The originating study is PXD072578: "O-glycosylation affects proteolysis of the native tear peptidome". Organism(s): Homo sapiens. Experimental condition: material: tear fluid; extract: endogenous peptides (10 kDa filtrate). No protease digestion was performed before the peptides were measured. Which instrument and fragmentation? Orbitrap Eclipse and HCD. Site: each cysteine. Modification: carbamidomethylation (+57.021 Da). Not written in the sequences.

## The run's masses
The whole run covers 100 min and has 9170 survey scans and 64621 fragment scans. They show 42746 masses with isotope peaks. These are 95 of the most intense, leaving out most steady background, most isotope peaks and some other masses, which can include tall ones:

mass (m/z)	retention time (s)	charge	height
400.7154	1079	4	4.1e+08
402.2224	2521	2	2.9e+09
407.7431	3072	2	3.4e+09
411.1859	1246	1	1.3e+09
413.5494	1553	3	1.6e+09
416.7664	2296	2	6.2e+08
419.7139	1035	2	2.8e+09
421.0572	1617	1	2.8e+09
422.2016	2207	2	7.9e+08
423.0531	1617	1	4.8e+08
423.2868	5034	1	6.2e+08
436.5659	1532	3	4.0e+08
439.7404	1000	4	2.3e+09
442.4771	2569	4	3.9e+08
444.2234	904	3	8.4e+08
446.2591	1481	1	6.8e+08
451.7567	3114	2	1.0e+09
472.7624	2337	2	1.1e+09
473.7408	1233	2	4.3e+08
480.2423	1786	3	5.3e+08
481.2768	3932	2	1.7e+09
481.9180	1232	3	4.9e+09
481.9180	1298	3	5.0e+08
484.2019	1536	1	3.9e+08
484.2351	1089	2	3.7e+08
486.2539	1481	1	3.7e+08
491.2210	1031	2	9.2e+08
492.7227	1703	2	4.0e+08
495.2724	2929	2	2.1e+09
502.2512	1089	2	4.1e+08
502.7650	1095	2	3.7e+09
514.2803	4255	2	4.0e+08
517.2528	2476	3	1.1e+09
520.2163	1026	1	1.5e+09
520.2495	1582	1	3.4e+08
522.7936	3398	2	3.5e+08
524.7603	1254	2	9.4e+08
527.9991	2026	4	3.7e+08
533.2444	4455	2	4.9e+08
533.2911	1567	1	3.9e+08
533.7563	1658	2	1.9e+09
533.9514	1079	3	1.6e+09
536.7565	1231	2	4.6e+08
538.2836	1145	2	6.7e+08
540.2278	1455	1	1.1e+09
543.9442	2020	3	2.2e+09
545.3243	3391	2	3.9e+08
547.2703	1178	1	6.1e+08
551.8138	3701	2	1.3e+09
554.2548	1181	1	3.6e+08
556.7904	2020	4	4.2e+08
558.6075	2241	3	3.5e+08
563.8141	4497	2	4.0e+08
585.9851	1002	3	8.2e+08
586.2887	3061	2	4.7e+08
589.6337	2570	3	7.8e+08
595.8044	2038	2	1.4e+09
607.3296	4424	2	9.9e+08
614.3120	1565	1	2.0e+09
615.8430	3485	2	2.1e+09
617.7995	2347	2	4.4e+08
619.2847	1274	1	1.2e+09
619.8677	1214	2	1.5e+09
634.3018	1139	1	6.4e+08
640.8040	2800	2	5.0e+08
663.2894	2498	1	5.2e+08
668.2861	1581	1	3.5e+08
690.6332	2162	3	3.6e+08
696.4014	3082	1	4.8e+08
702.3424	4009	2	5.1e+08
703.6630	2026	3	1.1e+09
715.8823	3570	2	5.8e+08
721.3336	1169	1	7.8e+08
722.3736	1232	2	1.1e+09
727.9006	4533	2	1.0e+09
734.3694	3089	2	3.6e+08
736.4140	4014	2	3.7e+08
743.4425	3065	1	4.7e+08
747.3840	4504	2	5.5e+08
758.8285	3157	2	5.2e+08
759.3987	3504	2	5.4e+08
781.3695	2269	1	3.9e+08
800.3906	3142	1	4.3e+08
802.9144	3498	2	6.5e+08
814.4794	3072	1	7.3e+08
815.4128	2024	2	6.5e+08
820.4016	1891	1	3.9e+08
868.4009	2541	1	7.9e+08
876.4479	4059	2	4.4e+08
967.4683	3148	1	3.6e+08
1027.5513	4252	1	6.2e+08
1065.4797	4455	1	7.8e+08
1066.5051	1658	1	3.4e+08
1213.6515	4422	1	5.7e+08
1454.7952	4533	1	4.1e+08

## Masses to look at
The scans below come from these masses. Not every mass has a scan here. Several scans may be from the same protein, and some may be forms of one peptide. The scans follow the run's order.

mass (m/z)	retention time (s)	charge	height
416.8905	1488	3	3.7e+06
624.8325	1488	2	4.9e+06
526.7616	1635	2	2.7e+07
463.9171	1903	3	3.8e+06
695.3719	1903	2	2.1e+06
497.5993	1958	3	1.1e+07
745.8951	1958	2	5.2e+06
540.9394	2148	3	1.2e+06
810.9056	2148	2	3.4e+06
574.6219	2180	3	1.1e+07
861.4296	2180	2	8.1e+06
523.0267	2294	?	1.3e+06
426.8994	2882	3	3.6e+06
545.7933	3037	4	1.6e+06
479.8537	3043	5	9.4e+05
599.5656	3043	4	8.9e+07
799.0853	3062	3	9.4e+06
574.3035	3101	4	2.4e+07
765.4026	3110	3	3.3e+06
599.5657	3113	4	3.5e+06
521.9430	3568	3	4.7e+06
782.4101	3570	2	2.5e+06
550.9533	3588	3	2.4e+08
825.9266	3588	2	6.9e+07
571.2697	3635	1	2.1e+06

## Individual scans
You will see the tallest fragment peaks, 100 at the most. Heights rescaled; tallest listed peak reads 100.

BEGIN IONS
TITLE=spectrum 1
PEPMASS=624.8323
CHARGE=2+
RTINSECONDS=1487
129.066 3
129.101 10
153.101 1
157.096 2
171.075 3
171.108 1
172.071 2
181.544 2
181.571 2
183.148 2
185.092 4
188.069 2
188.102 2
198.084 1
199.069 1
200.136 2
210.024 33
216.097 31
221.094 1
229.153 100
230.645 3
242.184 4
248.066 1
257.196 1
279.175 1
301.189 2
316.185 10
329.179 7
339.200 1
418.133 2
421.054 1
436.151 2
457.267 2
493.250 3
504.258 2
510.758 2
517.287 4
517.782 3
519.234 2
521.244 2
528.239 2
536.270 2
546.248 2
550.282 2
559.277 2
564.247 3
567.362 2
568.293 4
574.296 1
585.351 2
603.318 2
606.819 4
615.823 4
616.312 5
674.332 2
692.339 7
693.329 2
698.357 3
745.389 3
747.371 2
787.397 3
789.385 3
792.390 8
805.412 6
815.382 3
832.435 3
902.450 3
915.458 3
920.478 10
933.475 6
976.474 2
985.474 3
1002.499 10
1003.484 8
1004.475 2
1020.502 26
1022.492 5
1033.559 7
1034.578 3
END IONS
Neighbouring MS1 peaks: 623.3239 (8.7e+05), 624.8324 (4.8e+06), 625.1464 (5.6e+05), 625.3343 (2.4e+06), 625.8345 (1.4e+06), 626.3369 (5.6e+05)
ID: TNLKKCSTSPL (firm, 99%)
Source protein: Lactotransferrin (LTF, P02788)
Peaks accounted for:
157.096: internal SP-28
185.092: internal SP
188.102: a2
198.084: b2-18
199.069: b2-17
216.097: b2
229.153: y2
242.184: internal LK
257.196: internal KK
301.189: a3
316.185: y3
329.179: b3
457.267: b4
504.258: y5
510.758: b9^2+
517.287: y9^2+
550.282: b10-18^2+
559.277: b10^2+
567.362: b5-18
574.296: y10^2+
615.823: precursor-18^2+
616.312: precursor-17^2+
745.389: b6
792.390: y7
832.435: b7
915.458: b8-18
920.478: y8
933.475: b8
1002.499: b9-18
1003.484: b9-17
1020.502: b9
1033.559: y9

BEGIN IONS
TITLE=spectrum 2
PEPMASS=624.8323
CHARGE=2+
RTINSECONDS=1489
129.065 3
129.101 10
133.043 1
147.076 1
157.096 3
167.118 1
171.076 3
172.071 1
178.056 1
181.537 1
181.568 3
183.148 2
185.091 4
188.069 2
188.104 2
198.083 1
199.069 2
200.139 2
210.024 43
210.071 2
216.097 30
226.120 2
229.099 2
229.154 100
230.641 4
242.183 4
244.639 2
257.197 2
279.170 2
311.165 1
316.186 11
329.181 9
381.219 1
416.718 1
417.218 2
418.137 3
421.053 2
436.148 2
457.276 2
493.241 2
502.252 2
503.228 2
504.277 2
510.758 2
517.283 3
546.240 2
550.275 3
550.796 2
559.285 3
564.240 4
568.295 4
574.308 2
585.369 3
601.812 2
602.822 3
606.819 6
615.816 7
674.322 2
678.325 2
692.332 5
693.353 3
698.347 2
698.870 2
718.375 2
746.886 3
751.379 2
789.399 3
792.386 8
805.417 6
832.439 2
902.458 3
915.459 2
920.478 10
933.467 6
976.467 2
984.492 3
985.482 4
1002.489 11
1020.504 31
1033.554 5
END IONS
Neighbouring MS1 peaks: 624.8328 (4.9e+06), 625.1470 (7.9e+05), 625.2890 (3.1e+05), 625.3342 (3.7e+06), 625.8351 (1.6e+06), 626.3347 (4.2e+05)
The same precursor as scan 1 and at about the same time. Recurring here: scan 1's b10^2+, y2, y3, y7, y8, y9, y9^2+ and y10^2+.
ID: TNLKKCSTSPL (firm, 99%)
Source protein: Lactotransferrin (LTF, P02788)
Peaks accounted for:
133.043: C(cam) immonium
157.096: internal SP-28
185.091: internal SP
188.104: a2
199.069: b2-17
216.097: b2
229.154: y2
242.183: internal LK
257.197: internal KK
311.165: b3-18
316.186: y3
329.181: b3
416.718: b7^2+
436.148: internal CSTS
457.276: b4
502.252: b9-17^2+
510.758: b9^2+
517.283: y9^2+
550.275: b10-18^2+
559.285: b10^2+
574.308: y10^2+
585.369: b5
792.386: y7
832.439: b7
915.459: b8-18
920.478: y8
933.467: b8
1002.489: b9-18
1020.504: b9
1033.554: y9

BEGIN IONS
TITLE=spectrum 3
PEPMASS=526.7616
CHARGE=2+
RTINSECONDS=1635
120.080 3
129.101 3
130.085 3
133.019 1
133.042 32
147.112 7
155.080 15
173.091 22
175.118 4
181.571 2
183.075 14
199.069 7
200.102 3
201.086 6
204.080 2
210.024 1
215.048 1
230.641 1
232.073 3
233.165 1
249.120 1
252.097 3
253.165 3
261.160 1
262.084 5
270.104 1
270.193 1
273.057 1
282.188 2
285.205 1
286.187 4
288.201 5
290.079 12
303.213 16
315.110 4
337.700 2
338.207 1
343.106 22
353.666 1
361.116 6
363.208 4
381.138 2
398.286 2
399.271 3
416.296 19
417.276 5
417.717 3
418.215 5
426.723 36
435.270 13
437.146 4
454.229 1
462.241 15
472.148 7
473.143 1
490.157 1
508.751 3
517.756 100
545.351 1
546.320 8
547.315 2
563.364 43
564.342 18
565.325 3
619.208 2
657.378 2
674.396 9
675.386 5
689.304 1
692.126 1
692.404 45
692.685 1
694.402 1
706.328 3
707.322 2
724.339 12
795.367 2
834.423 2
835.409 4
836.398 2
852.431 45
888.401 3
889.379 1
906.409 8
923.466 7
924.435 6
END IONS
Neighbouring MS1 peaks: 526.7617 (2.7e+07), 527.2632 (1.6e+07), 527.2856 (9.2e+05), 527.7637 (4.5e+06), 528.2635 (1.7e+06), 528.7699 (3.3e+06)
ID: EACEFLRK (firm, 99%)
Source protein: Lactotransferrin (LTF, P02788)
Peaks accounted for:
120.080: F immonium
129.101: y1-18
130.085: y1-17
133.042: C(cam) immonium
147.112: y1
173.091: a2
183.075: b2-18
201.086: b2
204.080: internal AC-28
232.073: internal AC
233.165: internal FL-28
261.160: internal FL
262.084: internal CE-28
270.193: internal LR
282.188: y4^2+
285.205: y2-18
286.187: y2-17
290.079: internal CE
303.213: y2
337.700: y5-18^2+
343.106: b3-18
361.116: b3
398.286: y3-18
399.271: y3-17
416.296: y3
417.717: y6-18^2+
418.215: y6-17^2+
426.723: y6^2+
437.146: internal CEF
462.241: y7^2+
472.148: b4-18
490.157: b4
517.756: precursor-18^2+
545.351: y4-18
563.364: y4
619.208: b5-18
674.396: y5-18
675.386: y5-17
692.404: y5
834.423: y6-18
835.409: y6-17
852.431: y6
888.401: b7-18
889.379: b7-17
906.409: b7
923.466: y7

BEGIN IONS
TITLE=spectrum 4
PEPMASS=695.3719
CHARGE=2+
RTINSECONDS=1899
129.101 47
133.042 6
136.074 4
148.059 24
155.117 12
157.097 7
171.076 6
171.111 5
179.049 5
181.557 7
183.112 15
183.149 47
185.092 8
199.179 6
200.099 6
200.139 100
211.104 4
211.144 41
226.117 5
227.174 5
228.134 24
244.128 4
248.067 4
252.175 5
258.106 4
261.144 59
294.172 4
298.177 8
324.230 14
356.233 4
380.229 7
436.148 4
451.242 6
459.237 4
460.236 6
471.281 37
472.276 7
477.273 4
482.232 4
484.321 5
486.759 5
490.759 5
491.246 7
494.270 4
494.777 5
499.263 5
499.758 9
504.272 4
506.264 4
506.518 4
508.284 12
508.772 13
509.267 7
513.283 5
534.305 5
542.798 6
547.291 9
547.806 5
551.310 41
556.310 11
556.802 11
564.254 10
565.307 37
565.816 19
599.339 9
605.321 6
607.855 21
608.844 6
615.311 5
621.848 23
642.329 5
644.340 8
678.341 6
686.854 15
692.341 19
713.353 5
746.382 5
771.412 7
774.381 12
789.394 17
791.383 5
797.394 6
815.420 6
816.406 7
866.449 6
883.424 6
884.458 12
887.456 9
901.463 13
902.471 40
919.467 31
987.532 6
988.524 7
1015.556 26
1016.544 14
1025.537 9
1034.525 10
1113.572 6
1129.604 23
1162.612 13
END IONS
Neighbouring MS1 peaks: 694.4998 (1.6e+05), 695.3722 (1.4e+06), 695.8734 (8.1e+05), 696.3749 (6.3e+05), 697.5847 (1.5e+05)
ID: NLKKCSTSPLLE (firm, 99%)
Source protein: Lactotransferrin (LTF, P02788)
Peaks accounted for:
133.042: C(cam) immonium
148.059: y1
200.139: a2
228.134: b2
261.144: y2
298.177: internal SPL
324.230: internal PLL
356.233: b3
436.148: internal CSTS
460.236: b8^2+
471.281: y4
484.321: b4
499.758: b9-18^2+
565.307: b10^2+
621.848: b11^2+
686.854: precursor-17^2+
901.463: b8-18
919.467: b8
1034.525: y9
1129.604: b10
1162.612: y10

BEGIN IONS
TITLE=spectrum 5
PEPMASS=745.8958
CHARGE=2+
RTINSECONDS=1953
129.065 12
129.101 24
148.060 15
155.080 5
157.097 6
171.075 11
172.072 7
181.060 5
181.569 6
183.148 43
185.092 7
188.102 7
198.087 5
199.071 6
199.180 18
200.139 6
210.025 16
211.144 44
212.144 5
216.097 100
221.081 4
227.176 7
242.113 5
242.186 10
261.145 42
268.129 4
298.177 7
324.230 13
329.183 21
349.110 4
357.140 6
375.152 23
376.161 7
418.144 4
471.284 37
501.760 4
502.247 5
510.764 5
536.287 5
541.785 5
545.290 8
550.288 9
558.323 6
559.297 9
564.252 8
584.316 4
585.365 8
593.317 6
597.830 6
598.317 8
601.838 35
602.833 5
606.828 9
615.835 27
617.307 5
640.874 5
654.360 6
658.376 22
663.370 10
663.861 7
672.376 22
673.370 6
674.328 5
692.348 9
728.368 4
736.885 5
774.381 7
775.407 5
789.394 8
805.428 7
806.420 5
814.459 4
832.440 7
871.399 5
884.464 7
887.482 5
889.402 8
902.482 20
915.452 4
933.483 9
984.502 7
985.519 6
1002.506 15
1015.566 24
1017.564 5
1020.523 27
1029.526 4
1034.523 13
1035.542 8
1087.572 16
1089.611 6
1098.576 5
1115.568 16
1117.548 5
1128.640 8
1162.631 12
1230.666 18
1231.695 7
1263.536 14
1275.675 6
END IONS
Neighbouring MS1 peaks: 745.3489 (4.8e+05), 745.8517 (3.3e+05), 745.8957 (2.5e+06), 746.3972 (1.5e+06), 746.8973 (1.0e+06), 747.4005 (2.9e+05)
Against scan 4, the neutral mass is about 101.05 Da heavier. Recurring here: scan 4's y1, y2, y4, y9 and y10. Moved by the same mass, divided by the ion's charge: scan 4's b2 to 329.183 (b3 here), b4 to 585.365 (b5 here), b8 to 1020.523 (b9 here), b8^2+ to 510.764 (b9^2+ here), b10 to 1230.666 (b11 here).
ID: TNLKKCSTSPLLE (firm, 99%)
Source protein: Lactotransferrin (LTF, P02788)
Peaks accounted for:
148.060: y1
157.097: internal SP-28
183.148: internal PL-28
185.092: internal SP
188.102: a2
198.087: b2-18
199.071: b2-17
199.180: internal LL-28
211.144: internal PL
212.144: internal PL 13C
216.097: b2
227.176: internal LL
242.186: internal LK
261.145: y2
298.177: internal SPL
324.230: internal PLL
329.183: b3
471.284: y4
501.760: b9-18^2+
502.247: b9-17^2+
510.764: b9^2+
550.288: b10-18^2+
558.323: y5
559.297: b10^2+
585.365: b5
606.828: b11-18^2+
615.835: b11^2+
663.370: b12-18^2+
663.861: b12-17^2+
672.376: b12^2+
728.368: b6-17
736.885: precursor-18^2+
832.440: b7
933.483: b8
1002.506: b9-18
1020.523: b9
1034.523: y9
1117.548: b10
1162.631: y10
1230.666: b11
1275.675: y11

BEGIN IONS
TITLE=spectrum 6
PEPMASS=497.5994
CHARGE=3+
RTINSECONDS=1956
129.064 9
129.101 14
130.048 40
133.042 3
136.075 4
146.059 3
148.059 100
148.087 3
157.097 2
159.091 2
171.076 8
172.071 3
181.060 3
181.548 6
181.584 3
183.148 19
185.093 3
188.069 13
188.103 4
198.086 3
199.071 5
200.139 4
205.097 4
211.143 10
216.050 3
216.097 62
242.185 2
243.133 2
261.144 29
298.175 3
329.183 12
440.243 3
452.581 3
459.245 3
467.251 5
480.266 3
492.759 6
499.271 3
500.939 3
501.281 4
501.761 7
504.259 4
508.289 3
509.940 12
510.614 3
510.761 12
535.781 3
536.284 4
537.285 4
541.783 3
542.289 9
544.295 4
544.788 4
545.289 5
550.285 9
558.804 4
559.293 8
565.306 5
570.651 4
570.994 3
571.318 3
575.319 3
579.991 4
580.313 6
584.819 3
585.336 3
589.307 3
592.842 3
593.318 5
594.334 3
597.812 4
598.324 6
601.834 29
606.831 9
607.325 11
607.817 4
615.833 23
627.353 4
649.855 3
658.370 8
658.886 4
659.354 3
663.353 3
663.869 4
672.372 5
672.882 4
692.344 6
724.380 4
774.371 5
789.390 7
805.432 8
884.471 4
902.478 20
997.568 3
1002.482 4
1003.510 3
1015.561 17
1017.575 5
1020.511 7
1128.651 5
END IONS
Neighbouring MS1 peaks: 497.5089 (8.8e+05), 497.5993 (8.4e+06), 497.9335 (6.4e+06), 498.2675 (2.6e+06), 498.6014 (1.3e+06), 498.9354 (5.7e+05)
The same neutral mass as scan 5, at another charge and at about the same time. The peaks in common include scan 5's b3, b9, b9^2+, b10^2+, b11^2+, b12^2+, y1 and y2.
ID: TNLKKCSTSPLLE (firm, 99%)
Source protein: Lactotransferrin (LTF, P02788)
Peaks accounted for:
130.048: y1-18
133.042: C(cam) immonium
148.059: y1
157.097: internal SP-28
183.148: internal PL-28
185.093: internal SP
188.103: a2
198.086: b2-18
199.071: b2-17
211.143: internal PL
216.097: b2
242.185: internal LK
243.133: y2-18
261.144: y2
298.175: internal SPL
329.183: b3
440.243: b4-17
467.251: b8^2+
501.761: b9-18^2+
504.259: internal KKCS
510.761: b9^2+
550.285: b10-18^2+
559.293: b10^2+
606.831: b11-18^2+
607.325: b11-17^2+
615.833: b11^2+
659.354: y6
663.353: b12-18^2+
663.869: b12-17^2+
672.372: b12^2+
1020.511: b9

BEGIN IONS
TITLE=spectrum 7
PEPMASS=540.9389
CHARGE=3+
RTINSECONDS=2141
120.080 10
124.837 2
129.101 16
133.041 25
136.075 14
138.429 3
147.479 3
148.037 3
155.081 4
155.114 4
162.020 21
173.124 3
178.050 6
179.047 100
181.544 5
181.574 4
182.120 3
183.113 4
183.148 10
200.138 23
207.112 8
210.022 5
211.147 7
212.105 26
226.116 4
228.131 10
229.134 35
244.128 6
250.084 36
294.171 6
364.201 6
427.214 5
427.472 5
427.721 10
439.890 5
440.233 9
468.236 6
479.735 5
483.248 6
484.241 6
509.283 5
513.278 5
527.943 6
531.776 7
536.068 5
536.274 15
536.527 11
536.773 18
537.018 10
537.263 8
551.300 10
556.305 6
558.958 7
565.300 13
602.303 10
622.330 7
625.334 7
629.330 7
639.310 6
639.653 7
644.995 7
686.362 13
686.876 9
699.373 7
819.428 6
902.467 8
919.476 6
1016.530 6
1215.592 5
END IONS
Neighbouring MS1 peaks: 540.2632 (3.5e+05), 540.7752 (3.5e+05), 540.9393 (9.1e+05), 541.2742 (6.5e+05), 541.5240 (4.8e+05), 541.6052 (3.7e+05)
ID: NLKKCSTSPLLEAC (good, 90%)
Source protein: Lactotransferrin (LTF, P02788)
Peaks accounted for:
133.041: C(cam) immonium
179.047: y1
200.138: a2
228.131: b2
250.084: y2
565.300: b10^2+
686.362: b12^2+

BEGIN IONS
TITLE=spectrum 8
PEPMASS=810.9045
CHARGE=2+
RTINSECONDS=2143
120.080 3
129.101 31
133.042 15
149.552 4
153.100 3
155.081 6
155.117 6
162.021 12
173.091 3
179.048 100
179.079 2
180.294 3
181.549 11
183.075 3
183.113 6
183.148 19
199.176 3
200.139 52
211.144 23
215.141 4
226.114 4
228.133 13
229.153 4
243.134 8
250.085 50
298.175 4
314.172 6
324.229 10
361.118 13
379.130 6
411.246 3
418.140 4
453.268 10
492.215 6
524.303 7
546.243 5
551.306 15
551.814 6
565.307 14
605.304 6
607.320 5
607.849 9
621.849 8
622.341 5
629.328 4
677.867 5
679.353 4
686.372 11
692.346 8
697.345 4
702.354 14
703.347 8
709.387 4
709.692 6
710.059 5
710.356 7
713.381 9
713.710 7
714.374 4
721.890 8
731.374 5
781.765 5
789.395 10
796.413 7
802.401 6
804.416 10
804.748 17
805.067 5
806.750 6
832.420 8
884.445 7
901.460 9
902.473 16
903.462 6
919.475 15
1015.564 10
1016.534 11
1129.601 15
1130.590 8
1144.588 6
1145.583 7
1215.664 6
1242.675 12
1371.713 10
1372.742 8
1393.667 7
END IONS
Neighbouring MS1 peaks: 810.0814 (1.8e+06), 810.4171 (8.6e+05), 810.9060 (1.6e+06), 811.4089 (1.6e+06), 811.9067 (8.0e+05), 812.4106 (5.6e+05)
Same neutral mass as scan 7, in a different charge state and at about the same time. The peaks in common include scan 7's b2, b10^2+, b12^2+, y1 and y2.
ID: NLKKCSTSPLLEAC (firm, 99%)
Source protein: Lactotransferrin (LTF, P02788)
Peaks accounted for:
133.042: C(cam) immonium
179.048: y1
183.148: internal PL-28
200.139: a2
211.144: internal PL
215.141: internal LE-28
228.133: b2
243.134: internal LE
250.085: y2
298.175: internal SPL
314.172: internal LEA
324.229: internal PLL
361.118: y3-18
379.130: y3
453.268: internal PLLE
492.215: y4
565.307: b10^2+
605.304: y5
621.849: b11^2+
677.867: b12-17^2+
686.372: b12^2+
697.345: y12^2+
702.354: y6
713.381: b6-18
714.374: b6-17
721.890: b13^2+
731.374: b6
789.395: y7
802.401: precursor-17^2+
832.420: b7
901.460: b8-18
919.475: b8
1016.534: b9
1129.601: b10
1242.675: b11
1371.713: b12
1393.667: y12

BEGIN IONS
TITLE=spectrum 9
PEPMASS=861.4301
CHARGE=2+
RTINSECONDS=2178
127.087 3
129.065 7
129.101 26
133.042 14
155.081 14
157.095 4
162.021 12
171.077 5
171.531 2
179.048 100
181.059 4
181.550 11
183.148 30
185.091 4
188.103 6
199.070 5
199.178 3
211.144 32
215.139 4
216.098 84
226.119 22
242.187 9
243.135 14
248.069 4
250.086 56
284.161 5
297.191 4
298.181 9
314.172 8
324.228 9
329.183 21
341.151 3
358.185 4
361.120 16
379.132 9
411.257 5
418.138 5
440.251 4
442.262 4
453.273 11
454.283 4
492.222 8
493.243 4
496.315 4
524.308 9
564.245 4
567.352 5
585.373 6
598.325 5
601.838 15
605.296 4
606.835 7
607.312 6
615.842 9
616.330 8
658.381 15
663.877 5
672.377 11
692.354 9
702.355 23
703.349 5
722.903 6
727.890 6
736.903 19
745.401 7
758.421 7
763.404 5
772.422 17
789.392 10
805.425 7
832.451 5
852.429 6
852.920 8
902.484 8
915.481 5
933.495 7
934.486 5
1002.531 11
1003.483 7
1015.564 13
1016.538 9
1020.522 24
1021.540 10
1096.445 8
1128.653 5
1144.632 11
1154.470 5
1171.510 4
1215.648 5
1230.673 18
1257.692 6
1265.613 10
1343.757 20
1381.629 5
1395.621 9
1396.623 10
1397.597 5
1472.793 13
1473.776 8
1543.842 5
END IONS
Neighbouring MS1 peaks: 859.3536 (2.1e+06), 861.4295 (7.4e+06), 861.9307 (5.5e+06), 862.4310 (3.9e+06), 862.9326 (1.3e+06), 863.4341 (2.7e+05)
Relative to scan 7, this peptide measures about 101.05 Da heavier. Shared peaks include that scan's y1 and y2. Shifted by that mass, divided by the ion's charge: that scan's b2 to 329.183 (b3 here), b12^2+ to 736.903 (b13^2+ here).
ID: TNLKKCSTSPLLEAC (firm, 99%)
Source protein: Lactotransferrin (LTF, P02788)
Peaks accounted for:
179.048: y1
188.103: a2
199.070: b2-17
215.139: internal LE-28
216.098: b2
242.187: internal LK
243.135: internal LE
250.086: y2
298.181: internal SPL
314.172: internal LEA
324.228: internal PLL
329.183: b3
361.120: y3-18
379.132: y3
440.251: b4-17
453.273: internal PLLE
492.222: y4
567.352: b5-18
585.373: b5
605.296: y5
606.835: b11-18^2+
607.312: b11-17^2+
615.842: b11^2+
663.877: b12-17^2+
672.377: b12^2+
702.355: y6
727.890: b13-18^2+
736.903: b13^2+
745.401: b6
763.404: b14-18^2+
772.422: b14^2+
789.392: y7
832.451: b7
852.429: precursor-18^2+
852.920: precursor-17^2+
915.481: b8-18
933.495: b8
1002.531: b9-18
1003.483: b9-17
1020.522: b9
1230.673: b11
1265.613: y11
1343.757: b12
1472.793: b13
1543.842: b14

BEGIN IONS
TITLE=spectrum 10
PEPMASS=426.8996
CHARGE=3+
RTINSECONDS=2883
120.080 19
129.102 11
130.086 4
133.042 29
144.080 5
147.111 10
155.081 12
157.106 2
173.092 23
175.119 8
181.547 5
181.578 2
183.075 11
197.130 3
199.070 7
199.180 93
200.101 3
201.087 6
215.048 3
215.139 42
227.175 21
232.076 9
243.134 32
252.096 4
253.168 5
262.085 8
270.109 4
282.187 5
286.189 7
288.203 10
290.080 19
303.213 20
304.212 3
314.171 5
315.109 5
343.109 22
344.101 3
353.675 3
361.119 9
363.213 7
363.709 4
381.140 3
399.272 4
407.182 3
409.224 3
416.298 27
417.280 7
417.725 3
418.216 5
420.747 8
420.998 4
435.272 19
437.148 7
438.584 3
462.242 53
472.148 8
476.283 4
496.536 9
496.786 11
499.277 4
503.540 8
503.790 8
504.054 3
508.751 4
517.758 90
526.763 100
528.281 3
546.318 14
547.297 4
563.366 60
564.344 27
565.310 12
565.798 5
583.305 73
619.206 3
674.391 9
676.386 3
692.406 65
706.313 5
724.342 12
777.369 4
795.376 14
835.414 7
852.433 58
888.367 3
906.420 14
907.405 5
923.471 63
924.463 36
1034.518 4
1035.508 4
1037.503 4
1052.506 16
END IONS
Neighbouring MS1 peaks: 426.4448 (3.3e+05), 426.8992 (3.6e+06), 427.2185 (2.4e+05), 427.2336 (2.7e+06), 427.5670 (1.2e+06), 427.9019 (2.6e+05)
Against scan 3, the neutral mass is about 226.17 Da heavier. Recurring here: scan 3's y2, y3, y4, y4^2+, y5, y6, y7 and y7^2+.
ID: LLEACEFLRK (firm, 99%)
Source protein: Lactotransferrin (LTF, P02788)
Peaks accounted for:
120.080: F immonium
129.102: y1-18
130.086: y1-17
133.042: C(cam) immonium
147.111: y1
173.092: internal EA-28
183.075: internal EA-18
199.180: a2
201.087: internal EA
215.139: internal LE-28
227.175: b2
232.076: internal AC
243.134: internal LE
262.085: internal CE-28
282.187: y4^2+
286.189: y2-17
290.080: internal CE
303.213: y2
314.171: internal LEA
343.109: internal EAC-18
361.119: internal EAC
399.272: y3-17
416.298: y3
418.216: y6-17^2+
437.148: internal CEF
462.242: y7^2+
517.758: y8-18^2+
526.763: y8^2+
563.366: y4
583.305: y9^2+
674.391: y5-18
692.406: y5
835.414: y6-17
852.433: y6
923.471: y7
1034.518: y8-18
1052.506: y8

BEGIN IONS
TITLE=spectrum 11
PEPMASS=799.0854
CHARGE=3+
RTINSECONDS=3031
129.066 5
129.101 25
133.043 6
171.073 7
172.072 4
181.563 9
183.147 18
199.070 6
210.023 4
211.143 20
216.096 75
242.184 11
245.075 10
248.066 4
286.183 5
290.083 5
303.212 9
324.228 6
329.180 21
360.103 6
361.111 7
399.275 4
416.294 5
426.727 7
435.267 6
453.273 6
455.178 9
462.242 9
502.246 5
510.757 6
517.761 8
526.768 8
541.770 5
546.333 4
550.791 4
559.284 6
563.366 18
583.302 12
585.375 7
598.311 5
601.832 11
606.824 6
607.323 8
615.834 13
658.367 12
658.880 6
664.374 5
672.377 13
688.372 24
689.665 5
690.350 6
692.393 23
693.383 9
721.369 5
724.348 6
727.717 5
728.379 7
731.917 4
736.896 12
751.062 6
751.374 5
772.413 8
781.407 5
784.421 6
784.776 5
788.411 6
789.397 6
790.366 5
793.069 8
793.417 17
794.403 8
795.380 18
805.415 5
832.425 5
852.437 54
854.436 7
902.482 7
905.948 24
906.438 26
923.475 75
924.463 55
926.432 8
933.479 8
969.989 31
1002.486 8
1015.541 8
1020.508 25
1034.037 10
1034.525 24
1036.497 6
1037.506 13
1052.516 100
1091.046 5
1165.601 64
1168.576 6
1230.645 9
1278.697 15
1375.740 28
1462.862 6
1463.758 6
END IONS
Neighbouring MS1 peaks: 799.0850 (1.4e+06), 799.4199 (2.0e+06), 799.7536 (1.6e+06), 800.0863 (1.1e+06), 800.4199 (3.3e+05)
Relative to scan 9, this peptide measures about 673.39 Da heavier. The peaks in common include that scan's b5, b8, b9, b11, b11^2+, b12^2+, b13^2+ and b14^2+. Shifted by that mass: scan 9's y1 to 852.437 (y6 here), y2 to 923.475 (y7 here), y3 to 1052.516 (y8 here), y4 to 1165.601 (y9 here), y5 to 1278.697 (y10 here).
ID: TNLKKCSTSPLLEACEFLRK (firm, 99%)
Source protein: Lactotransferrin (LTF, P02788)
Peaks accounted for:
129.101: y1-18
133.043: C(cam) immonium
183.147: internal PL-28
199.070: b2-17
211.143: internal PL
216.096: b2
242.184: internal LK
286.183: y2-17
303.212: y2
324.228: internal PLL
329.180: b3
399.275: y3-17
416.294: y3
426.727: y6^2+
453.273: internal PLLE
462.242: y7^2+
502.246: b9-17^2+
510.757: b9^2+
517.761: y8-18^2+
526.768: y8^2+
546.333: y4-17
559.284: b10^2+
563.366: y4
583.302: y9^2+
585.375: b5
606.824: b11-18^2+
607.323: b11-17^2+
615.834: b11^2+
672.377: b12^2+
688.372: y11^2+
728.379: b6-17
736.896: b13^2+
772.413: b14^2+
793.069: precursor-18^3+
793.417: precursor-17^3+
832.425: b7
852.437: y6
905.948: y15^2+
906.438: y7-17
923.475: y7
933.479: b8
969.989: y16^2+
1002.486: b9-18
1020.508: b9
1034.037: y17^2+
1034.525: y8-18
1052.516: y8
1165.601: y9
1230.645: b11
1278.697: y10
1375.740: y11

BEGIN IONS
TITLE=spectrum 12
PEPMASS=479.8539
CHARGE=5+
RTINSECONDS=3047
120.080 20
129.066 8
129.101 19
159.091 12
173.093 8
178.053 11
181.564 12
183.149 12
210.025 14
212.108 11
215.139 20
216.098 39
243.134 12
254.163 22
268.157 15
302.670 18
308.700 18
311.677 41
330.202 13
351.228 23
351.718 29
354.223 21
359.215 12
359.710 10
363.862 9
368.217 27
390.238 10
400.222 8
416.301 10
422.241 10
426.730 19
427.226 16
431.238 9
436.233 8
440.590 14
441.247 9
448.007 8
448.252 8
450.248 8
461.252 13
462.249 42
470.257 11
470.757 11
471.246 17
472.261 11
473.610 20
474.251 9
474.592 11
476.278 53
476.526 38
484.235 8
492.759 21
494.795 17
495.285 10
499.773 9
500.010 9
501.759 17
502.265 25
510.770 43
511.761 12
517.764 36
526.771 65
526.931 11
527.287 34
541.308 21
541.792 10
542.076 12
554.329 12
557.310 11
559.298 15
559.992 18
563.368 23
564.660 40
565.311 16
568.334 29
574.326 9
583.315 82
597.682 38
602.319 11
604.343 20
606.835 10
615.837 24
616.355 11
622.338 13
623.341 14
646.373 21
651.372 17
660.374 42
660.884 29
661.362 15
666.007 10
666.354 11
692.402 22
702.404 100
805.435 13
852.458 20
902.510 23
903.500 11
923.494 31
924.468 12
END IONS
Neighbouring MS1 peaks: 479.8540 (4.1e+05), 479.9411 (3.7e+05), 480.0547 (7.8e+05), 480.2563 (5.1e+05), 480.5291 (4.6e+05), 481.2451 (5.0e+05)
Same neutral mass as scan 11, in a different charge state and at about the same time. The peaks in common include that scan's b11^2+, y3, y4, y6^2+, y7, y7^2+, y8^2+ and y9^2+.
ID: TNLKKCSTSPLLEACEFLRK (firm, 99%)
Source protein: Lactotransferrin (LTF, P02788)
Peaks accounted for:
120.080: F immonium
216.098: b2
416.301: y3
426.730: y6^2+
462.249: y7^2+
501.759: b9-18^2+
510.770: b9^2+
517.764: y8-18^2+
526.771: y8^2+
559.298: b10^2+
563.368: y4
583.315: y9^2+
606.835: b11-18^2+
615.837: b11^2+
692.402: y5
852.458: y6
923.494: y7

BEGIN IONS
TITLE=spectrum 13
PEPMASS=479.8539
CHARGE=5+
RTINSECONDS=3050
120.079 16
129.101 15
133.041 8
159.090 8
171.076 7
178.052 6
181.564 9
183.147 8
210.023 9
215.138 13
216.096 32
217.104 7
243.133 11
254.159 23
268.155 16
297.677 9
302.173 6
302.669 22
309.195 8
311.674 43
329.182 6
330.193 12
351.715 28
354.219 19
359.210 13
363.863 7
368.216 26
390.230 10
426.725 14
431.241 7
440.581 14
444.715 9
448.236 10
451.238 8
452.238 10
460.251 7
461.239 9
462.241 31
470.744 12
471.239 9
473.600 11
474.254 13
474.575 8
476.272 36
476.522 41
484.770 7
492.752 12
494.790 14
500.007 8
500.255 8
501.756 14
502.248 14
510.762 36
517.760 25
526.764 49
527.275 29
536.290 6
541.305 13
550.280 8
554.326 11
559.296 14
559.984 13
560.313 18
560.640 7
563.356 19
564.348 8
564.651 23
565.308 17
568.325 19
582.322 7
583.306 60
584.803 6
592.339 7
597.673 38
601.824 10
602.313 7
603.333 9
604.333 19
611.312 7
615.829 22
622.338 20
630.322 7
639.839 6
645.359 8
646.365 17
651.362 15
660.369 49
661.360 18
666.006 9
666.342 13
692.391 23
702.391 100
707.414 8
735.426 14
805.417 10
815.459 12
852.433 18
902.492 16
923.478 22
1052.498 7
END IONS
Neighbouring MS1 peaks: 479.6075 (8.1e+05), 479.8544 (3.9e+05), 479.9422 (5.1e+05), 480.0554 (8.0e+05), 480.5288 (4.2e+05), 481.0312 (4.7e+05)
The same precursor as scan 12 and at about the same time. Shared peaks include scan 12's b9^2+, b10^2+, b11^2+, y6^2+, y7, y7^2+, y8^2+ and y9^2+.
ID: TNLKKCSTSPLLEACEFLRK (good, 90%)
Source protein: Lactotransferrin (LTF, P02788)
Peaks accounted for:
120.079: F immonium
129.101: y1-18
216.096: b2
329.182: b3
426.725: y6^2+
462.241: y7^2+
501.756: b9-18^2+
502.248: b9-17^2+
510.762: b9^2+
517.760: y8-18^2+
526.764: y8^2+
550.280: b10-18^2+
559.296: b10^2+
583.306: y9^2+
615.829: b11^2+
639.839: y10^2+
852.433: y6
923.478: y7

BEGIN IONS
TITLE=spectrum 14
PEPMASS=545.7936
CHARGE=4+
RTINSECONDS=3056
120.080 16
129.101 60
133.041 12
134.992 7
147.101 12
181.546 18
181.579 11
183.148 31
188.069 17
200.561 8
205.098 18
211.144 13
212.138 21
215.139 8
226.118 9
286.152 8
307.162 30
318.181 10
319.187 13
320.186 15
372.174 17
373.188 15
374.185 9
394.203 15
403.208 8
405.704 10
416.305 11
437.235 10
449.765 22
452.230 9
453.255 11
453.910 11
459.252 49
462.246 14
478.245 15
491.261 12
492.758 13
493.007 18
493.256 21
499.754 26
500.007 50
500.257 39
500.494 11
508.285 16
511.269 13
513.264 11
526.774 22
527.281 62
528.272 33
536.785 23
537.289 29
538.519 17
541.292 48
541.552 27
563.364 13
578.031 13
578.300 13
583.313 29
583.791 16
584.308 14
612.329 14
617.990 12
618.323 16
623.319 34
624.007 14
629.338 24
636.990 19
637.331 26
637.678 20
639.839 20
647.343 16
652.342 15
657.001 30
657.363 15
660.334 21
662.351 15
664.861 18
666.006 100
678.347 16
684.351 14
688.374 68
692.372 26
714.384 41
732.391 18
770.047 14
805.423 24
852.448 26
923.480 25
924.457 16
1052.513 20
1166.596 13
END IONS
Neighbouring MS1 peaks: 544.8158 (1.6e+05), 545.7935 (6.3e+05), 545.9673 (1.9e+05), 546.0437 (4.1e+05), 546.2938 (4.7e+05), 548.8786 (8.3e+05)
Relative to scan 12, this peptide measures about 215.09 Da lighter. The peaks in common include that scan's y3, y4, y6, y7, y7^2+ and y9^2+. Shifted by that mass, divided by the ion's charge: that scan's b11^2+ to 508.285 (b9^2+ here).
ID: LKKCSTSPLLEACEFLRK (good, 90%)
Source protein: Lactotransferrin (LTF, P02788)
Peaks accounted for:
120.080: F immonium
394.203: b7-18^2+
403.208: b7^2+
416.305: y3
459.252: y11^3+
462.246: y7^2+
508.285: b9^2+
541.292: precursor-18^4+
563.364: y4
583.313: y9^2+
629.338: b11^2+
639.839: y10^2+
664.861: b12^2+
688.374: y11^2+
805.423: b7
852.448: y6
923.480: y7
1052.513: y8

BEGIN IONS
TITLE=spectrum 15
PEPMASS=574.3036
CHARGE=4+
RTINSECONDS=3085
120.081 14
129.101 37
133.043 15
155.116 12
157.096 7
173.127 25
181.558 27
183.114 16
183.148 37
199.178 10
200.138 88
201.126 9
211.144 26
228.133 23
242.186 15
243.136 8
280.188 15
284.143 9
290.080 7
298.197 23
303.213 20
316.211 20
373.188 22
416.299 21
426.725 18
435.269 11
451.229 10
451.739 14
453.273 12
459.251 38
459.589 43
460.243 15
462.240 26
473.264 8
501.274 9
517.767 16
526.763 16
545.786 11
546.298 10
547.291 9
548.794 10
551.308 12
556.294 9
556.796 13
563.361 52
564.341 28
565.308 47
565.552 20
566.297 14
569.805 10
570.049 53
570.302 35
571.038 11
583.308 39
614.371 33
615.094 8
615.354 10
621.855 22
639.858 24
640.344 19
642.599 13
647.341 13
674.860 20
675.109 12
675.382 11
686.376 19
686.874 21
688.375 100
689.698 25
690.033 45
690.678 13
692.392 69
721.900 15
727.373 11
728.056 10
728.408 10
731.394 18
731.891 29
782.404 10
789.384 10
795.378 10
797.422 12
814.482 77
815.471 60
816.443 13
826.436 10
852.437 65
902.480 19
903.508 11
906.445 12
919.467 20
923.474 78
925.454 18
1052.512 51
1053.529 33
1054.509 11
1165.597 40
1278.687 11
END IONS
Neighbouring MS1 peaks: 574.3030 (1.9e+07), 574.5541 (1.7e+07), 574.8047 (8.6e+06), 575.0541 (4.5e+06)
Against scan 12, this peptide measures about 101.05 Da lighter. Shared peaks include scan 12's y3, y4, y6^2+, y7, y7^2+, y8^2+ and y9^2+. Moved by the same mass, divided by the ion's charge: that scan's b9^2+ to 460.243 (b8^2+ here), b11^2+ to 565.308 (b10^2+ here).
ID: NLKKCSTSPLLEACEFLRK (firm, 99%)
Source protein: Lactotransferrin (LTF, P02788)
Peaks accounted for:
120.081: F immonium
129.101: y1-18
133.043: C(cam) immonium
183.148: internal PL-28
200.138: a2
211.144: internal PL
228.133: b2
242.186: internal LK
243.136: internal LE
290.080: internal CE
303.213: y2
416.299: y3
426.725: y6^2+
451.229: b8-18^2+
453.273: internal PLLE
459.251: y11^3+
459.589: y11^3+ 13C
460.243: b8^2+
462.240: y7^2+
517.767: y8-18^2+
526.763: y8^2+
556.294: b10-18^2+
556.796: b10-17^2+
563.361: y4
565.308: b10^2+
569.805: precursor-18^4+
570.049: precursor-17^4+
570.302: precursor-17^4+ 13C
583.308: y9^2+
621.855: b11^2+
639.858: y10^2+
675.382: y5-17
686.376: b12^2+
686.874: b12^2+ 13C
688.375: y11^2+
689.698: y17^3+
690.033: y17^3+ 13C
721.900: b13^2+
731.394: b6
731.891: y12^2+
782.404: y13^2+
852.437: y6
906.445: y7-17
919.467: b8
923.474: y7
1052.512: y8
1165.597: y9
1278.687: y10

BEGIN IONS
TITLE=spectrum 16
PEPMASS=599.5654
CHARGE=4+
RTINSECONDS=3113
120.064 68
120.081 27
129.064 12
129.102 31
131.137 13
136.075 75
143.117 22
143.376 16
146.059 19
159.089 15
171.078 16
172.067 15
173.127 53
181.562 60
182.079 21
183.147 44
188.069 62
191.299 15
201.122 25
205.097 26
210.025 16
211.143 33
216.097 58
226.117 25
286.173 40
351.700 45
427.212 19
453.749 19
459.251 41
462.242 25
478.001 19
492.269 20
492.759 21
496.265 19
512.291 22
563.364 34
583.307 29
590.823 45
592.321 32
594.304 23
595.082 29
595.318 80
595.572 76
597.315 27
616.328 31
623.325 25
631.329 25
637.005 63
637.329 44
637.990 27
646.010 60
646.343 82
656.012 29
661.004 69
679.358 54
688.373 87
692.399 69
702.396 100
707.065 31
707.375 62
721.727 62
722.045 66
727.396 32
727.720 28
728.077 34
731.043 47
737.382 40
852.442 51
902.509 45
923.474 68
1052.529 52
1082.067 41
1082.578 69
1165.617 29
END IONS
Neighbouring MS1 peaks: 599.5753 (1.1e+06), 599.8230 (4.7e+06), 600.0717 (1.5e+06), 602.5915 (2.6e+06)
The same neutral mass as scan 12, in a different charge state. Shared peaks include scan 12's b2, y4, y5, y6, y7, y7^2+ and y9^2+.
ID: TNLKKCSTSPLLEACEFLRK (good, 90%)
Source protein: Lactotransferrin (LTF, P02788)
Peaks accounted for:
120.081: F immonium
129.102: y1-18
216.097: b2
459.251: y11^3+
462.242: y7^2+
563.364: y4
583.307: y9^2+
595.318: precursor-17^4+
595.572: precursor-17^4+ 13C
631.329: y10-17^2+
679.358: y11-18^2+
688.373: y11^2+
692.399: y5
727.396: y18^3+
852.442: y6
923.474: y7
1052.529: y8
1082.067: y18-17^2+
1082.578: y18-17^2+ 13C
1165.617: y9

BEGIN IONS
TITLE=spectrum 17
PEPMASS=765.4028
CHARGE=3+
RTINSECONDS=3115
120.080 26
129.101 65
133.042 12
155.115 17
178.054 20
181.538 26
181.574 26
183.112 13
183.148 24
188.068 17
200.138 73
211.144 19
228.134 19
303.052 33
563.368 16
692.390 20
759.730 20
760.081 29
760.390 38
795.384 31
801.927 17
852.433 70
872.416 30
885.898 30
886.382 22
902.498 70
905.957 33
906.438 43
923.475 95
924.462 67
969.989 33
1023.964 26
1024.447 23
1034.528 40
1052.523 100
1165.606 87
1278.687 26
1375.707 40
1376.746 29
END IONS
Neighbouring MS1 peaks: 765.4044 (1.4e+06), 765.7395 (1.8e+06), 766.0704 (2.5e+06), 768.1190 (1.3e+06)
The same neutral mass as scan 15, in a different charge state and at about the same time. Shared peaks include that scan's b2, y4, y6, y7, y8, y9 and y10.
ID: NLKKCSTSPLLEACEFLRK (firm, 99%)
Source protein: Lactotransferrin (LTF, P02788)
Peaks accounted for:
120.080: F immonium
129.101: y1-18
133.042: C(cam) immonium
183.148: internal PL-28
200.138: a2
211.144: internal PL
228.134: b2
563.368: y4
759.730: precursor-17^3+
852.433: y6
905.957: y15^2+
906.438: y7-17
923.475: y7
969.989: y16^2+
1052.523: y8
1165.606: y9
1278.687: y10

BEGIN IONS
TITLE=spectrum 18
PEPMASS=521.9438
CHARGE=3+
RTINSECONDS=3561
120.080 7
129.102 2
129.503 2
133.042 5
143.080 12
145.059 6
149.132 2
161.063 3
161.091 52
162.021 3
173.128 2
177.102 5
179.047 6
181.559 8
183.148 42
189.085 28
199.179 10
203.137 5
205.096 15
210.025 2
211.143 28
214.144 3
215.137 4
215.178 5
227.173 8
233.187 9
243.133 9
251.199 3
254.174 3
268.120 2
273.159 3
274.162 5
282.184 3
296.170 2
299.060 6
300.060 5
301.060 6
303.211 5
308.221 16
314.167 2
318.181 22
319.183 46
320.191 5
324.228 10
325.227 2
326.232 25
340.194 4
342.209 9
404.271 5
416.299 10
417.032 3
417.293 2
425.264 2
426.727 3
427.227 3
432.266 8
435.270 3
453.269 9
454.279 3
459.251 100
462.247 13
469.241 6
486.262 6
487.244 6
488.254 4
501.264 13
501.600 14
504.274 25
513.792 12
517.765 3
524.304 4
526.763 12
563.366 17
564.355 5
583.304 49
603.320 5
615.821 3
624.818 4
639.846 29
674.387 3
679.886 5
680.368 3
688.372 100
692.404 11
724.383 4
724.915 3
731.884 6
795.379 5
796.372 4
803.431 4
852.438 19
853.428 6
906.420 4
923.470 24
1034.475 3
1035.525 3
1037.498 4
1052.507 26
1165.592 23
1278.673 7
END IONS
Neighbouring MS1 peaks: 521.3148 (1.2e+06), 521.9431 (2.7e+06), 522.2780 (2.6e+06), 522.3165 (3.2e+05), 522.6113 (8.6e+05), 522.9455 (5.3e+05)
Compared with scan 10, this peptide measures about 285.13 Da heavier. Recurring here: scan 10's y4^2+, y5, y6, y7, y7^2+, y8, y8^2+ and y9^2+.
ID: TSPLLEACEFLRK (firm, 99%)
Source protein: Lactotransferrin (LTF, P02788)
Peaks accounted for:
120.080: F immonium
129.102: y1-18
133.042: C(cam) immonium
161.091: a2
183.148: internal PL-28
189.085: b2
199.179: internal LL-28
211.143: internal PL
215.137: internal LE-28
227.173: internal LL
243.133: internal LE
282.184: y4^2+
303.211: y2
314.167: internal LEA
324.228: internal PLL
416.299: y3
426.727: y6^2+
453.269: internal PLLE
459.251: y11^3+
462.247: y7^2+
517.765: y8-18^2+
524.304: internal PLLEA
526.763: y8^2+
563.366: y4
583.304: y9^2+
639.846: y10^2+
674.387: y5-18
688.372: y11^2+
692.404: y5
731.884: y12^2+
852.438: y6
923.470: y7
1052.507: y8
1165.592: y9
1278.673: y10

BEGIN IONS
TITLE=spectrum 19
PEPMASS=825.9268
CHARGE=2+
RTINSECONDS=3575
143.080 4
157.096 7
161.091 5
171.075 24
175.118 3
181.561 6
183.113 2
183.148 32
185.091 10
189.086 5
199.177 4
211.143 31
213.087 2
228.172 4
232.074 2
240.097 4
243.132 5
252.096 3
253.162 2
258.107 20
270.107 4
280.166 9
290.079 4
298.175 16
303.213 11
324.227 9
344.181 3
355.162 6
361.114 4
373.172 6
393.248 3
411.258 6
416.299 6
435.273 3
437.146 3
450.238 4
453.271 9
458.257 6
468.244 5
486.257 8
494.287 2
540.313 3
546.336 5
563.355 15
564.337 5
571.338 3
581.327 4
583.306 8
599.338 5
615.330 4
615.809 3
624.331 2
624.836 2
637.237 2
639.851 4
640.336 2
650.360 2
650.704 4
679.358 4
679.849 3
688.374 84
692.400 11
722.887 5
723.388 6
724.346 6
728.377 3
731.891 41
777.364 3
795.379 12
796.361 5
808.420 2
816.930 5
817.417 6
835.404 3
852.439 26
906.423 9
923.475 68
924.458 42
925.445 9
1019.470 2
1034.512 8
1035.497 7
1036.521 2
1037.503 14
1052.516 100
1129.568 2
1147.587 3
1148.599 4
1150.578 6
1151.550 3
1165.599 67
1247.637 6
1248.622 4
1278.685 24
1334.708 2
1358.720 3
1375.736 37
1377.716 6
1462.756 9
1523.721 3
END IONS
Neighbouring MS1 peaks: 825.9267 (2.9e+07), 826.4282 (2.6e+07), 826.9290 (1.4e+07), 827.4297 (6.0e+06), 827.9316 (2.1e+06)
Compared with scan 18, this peptide measures about 87.03 Da heavier. The peaks in common include that scan's y7, y8, y9, y9^2+, y10, y10^2+, y11^2+ and y12^2+.
ID: STSPLLEACEFLRK (firm, 99%)
Source protein: Lactotransferrin (LTF, P02788)
Peaks accounted for:
157.096: internal SP-28
161.091: a2
171.075: b2-18
183.148: internal PL-28
185.091: internal SP
189.086: b2
211.143: internal PL
232.074: internal AC
243.132: internal LE
258.107: b3-18
280.166: internal SPL-18
290.079: internal CE
298.175: internal SPL
303.213: y2
324.227: internal PLL
355.162: b4-18
361.114: internal EAC
373.172: b4
411.258: internal SPLL
416.299: y3
437.146: internal CEF
453.271: internal PLLE
458.257: a5
468.244: b5-18
486.257: b5
546.336: y4-17
563.355: y4
581.327: b6-18
583.306: y9^2+
599.338: b6
639.851: y10^2+
679.358: y11-18^2+
679.849: y11-17^2+
688.374: y11^2+
692.400: y5
722.887: y12-18^2+
723.388: y12-17^2+
728.377: b7
731.891: y12^2+
816.930: precursor-18^2+
817.417: precursor-17^2+
835.404: y6-17
852.439: y6
923.475: y7
1034.512: y8-18
1035.497: y8-17
1052.516: y8
1147.587: y9-18
1165.599: y9
1278.685: y10
1358.720: y11-17
1375.736: y11
1462.756: y12

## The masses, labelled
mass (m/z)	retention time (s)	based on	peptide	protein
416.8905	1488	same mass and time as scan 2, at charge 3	TNLKKCSTSPL	LTF
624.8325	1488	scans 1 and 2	TNLKKCSTSPL	LTF
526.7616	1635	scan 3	EACEFLRK	LTF
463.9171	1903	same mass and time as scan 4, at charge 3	NLKKCSTSPLLE	LTF
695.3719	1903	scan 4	NLKKCSTSPLLE	LTF
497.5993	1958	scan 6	TNLKKCSTSPLLE	LTF
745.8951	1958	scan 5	TNLKKCSTSPLLE	LTF
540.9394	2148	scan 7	NLKKCSTSPLLEAC	LTF
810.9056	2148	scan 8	NLKKCSTSPLLEAC	LTF
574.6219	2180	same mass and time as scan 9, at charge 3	TNLKKCSTSPLLEAC	LTF
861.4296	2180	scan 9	TNLKKCSTSPLLEAC	LTF
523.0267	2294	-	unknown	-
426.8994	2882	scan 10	LLEACEFLRK	LTF
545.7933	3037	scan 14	LKKCSTSPLLEACEFLRK	LTF
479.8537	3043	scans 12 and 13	TNLKKCSTSPLLEACEFLRK	LTF
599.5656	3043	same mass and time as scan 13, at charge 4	TNLKKCSTSPLLEACEFLRK	LTF
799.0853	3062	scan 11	TNLKKCSTSPLLEACEFLRK	LTF
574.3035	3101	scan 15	NLKKCSTSPLLEACEFLRK	LTF
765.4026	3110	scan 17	NLKKCSTSPLLEACEFLRK	LTF
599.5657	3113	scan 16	TNLKKCSTSPLLEACEFLRK	LTF
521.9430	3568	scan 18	TSPLLEACEFLRK	LTF
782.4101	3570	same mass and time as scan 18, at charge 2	TSPLLEACEFLRK	LTF
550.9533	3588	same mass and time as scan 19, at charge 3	STSPLLEACEFLRK	LTF
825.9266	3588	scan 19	STSPLLEACEFLRK	LTF
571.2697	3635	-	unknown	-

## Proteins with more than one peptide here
- Scans 1, 2, 3, 4, 5, 6, 7, 8, 9, 10, 11, 12, 13, 14, 15, 16, 17, 18 and 19: 12 peptides of Lactotransferrin (LTF, P02788). These scans cover residues 691-710 of its 710 residues.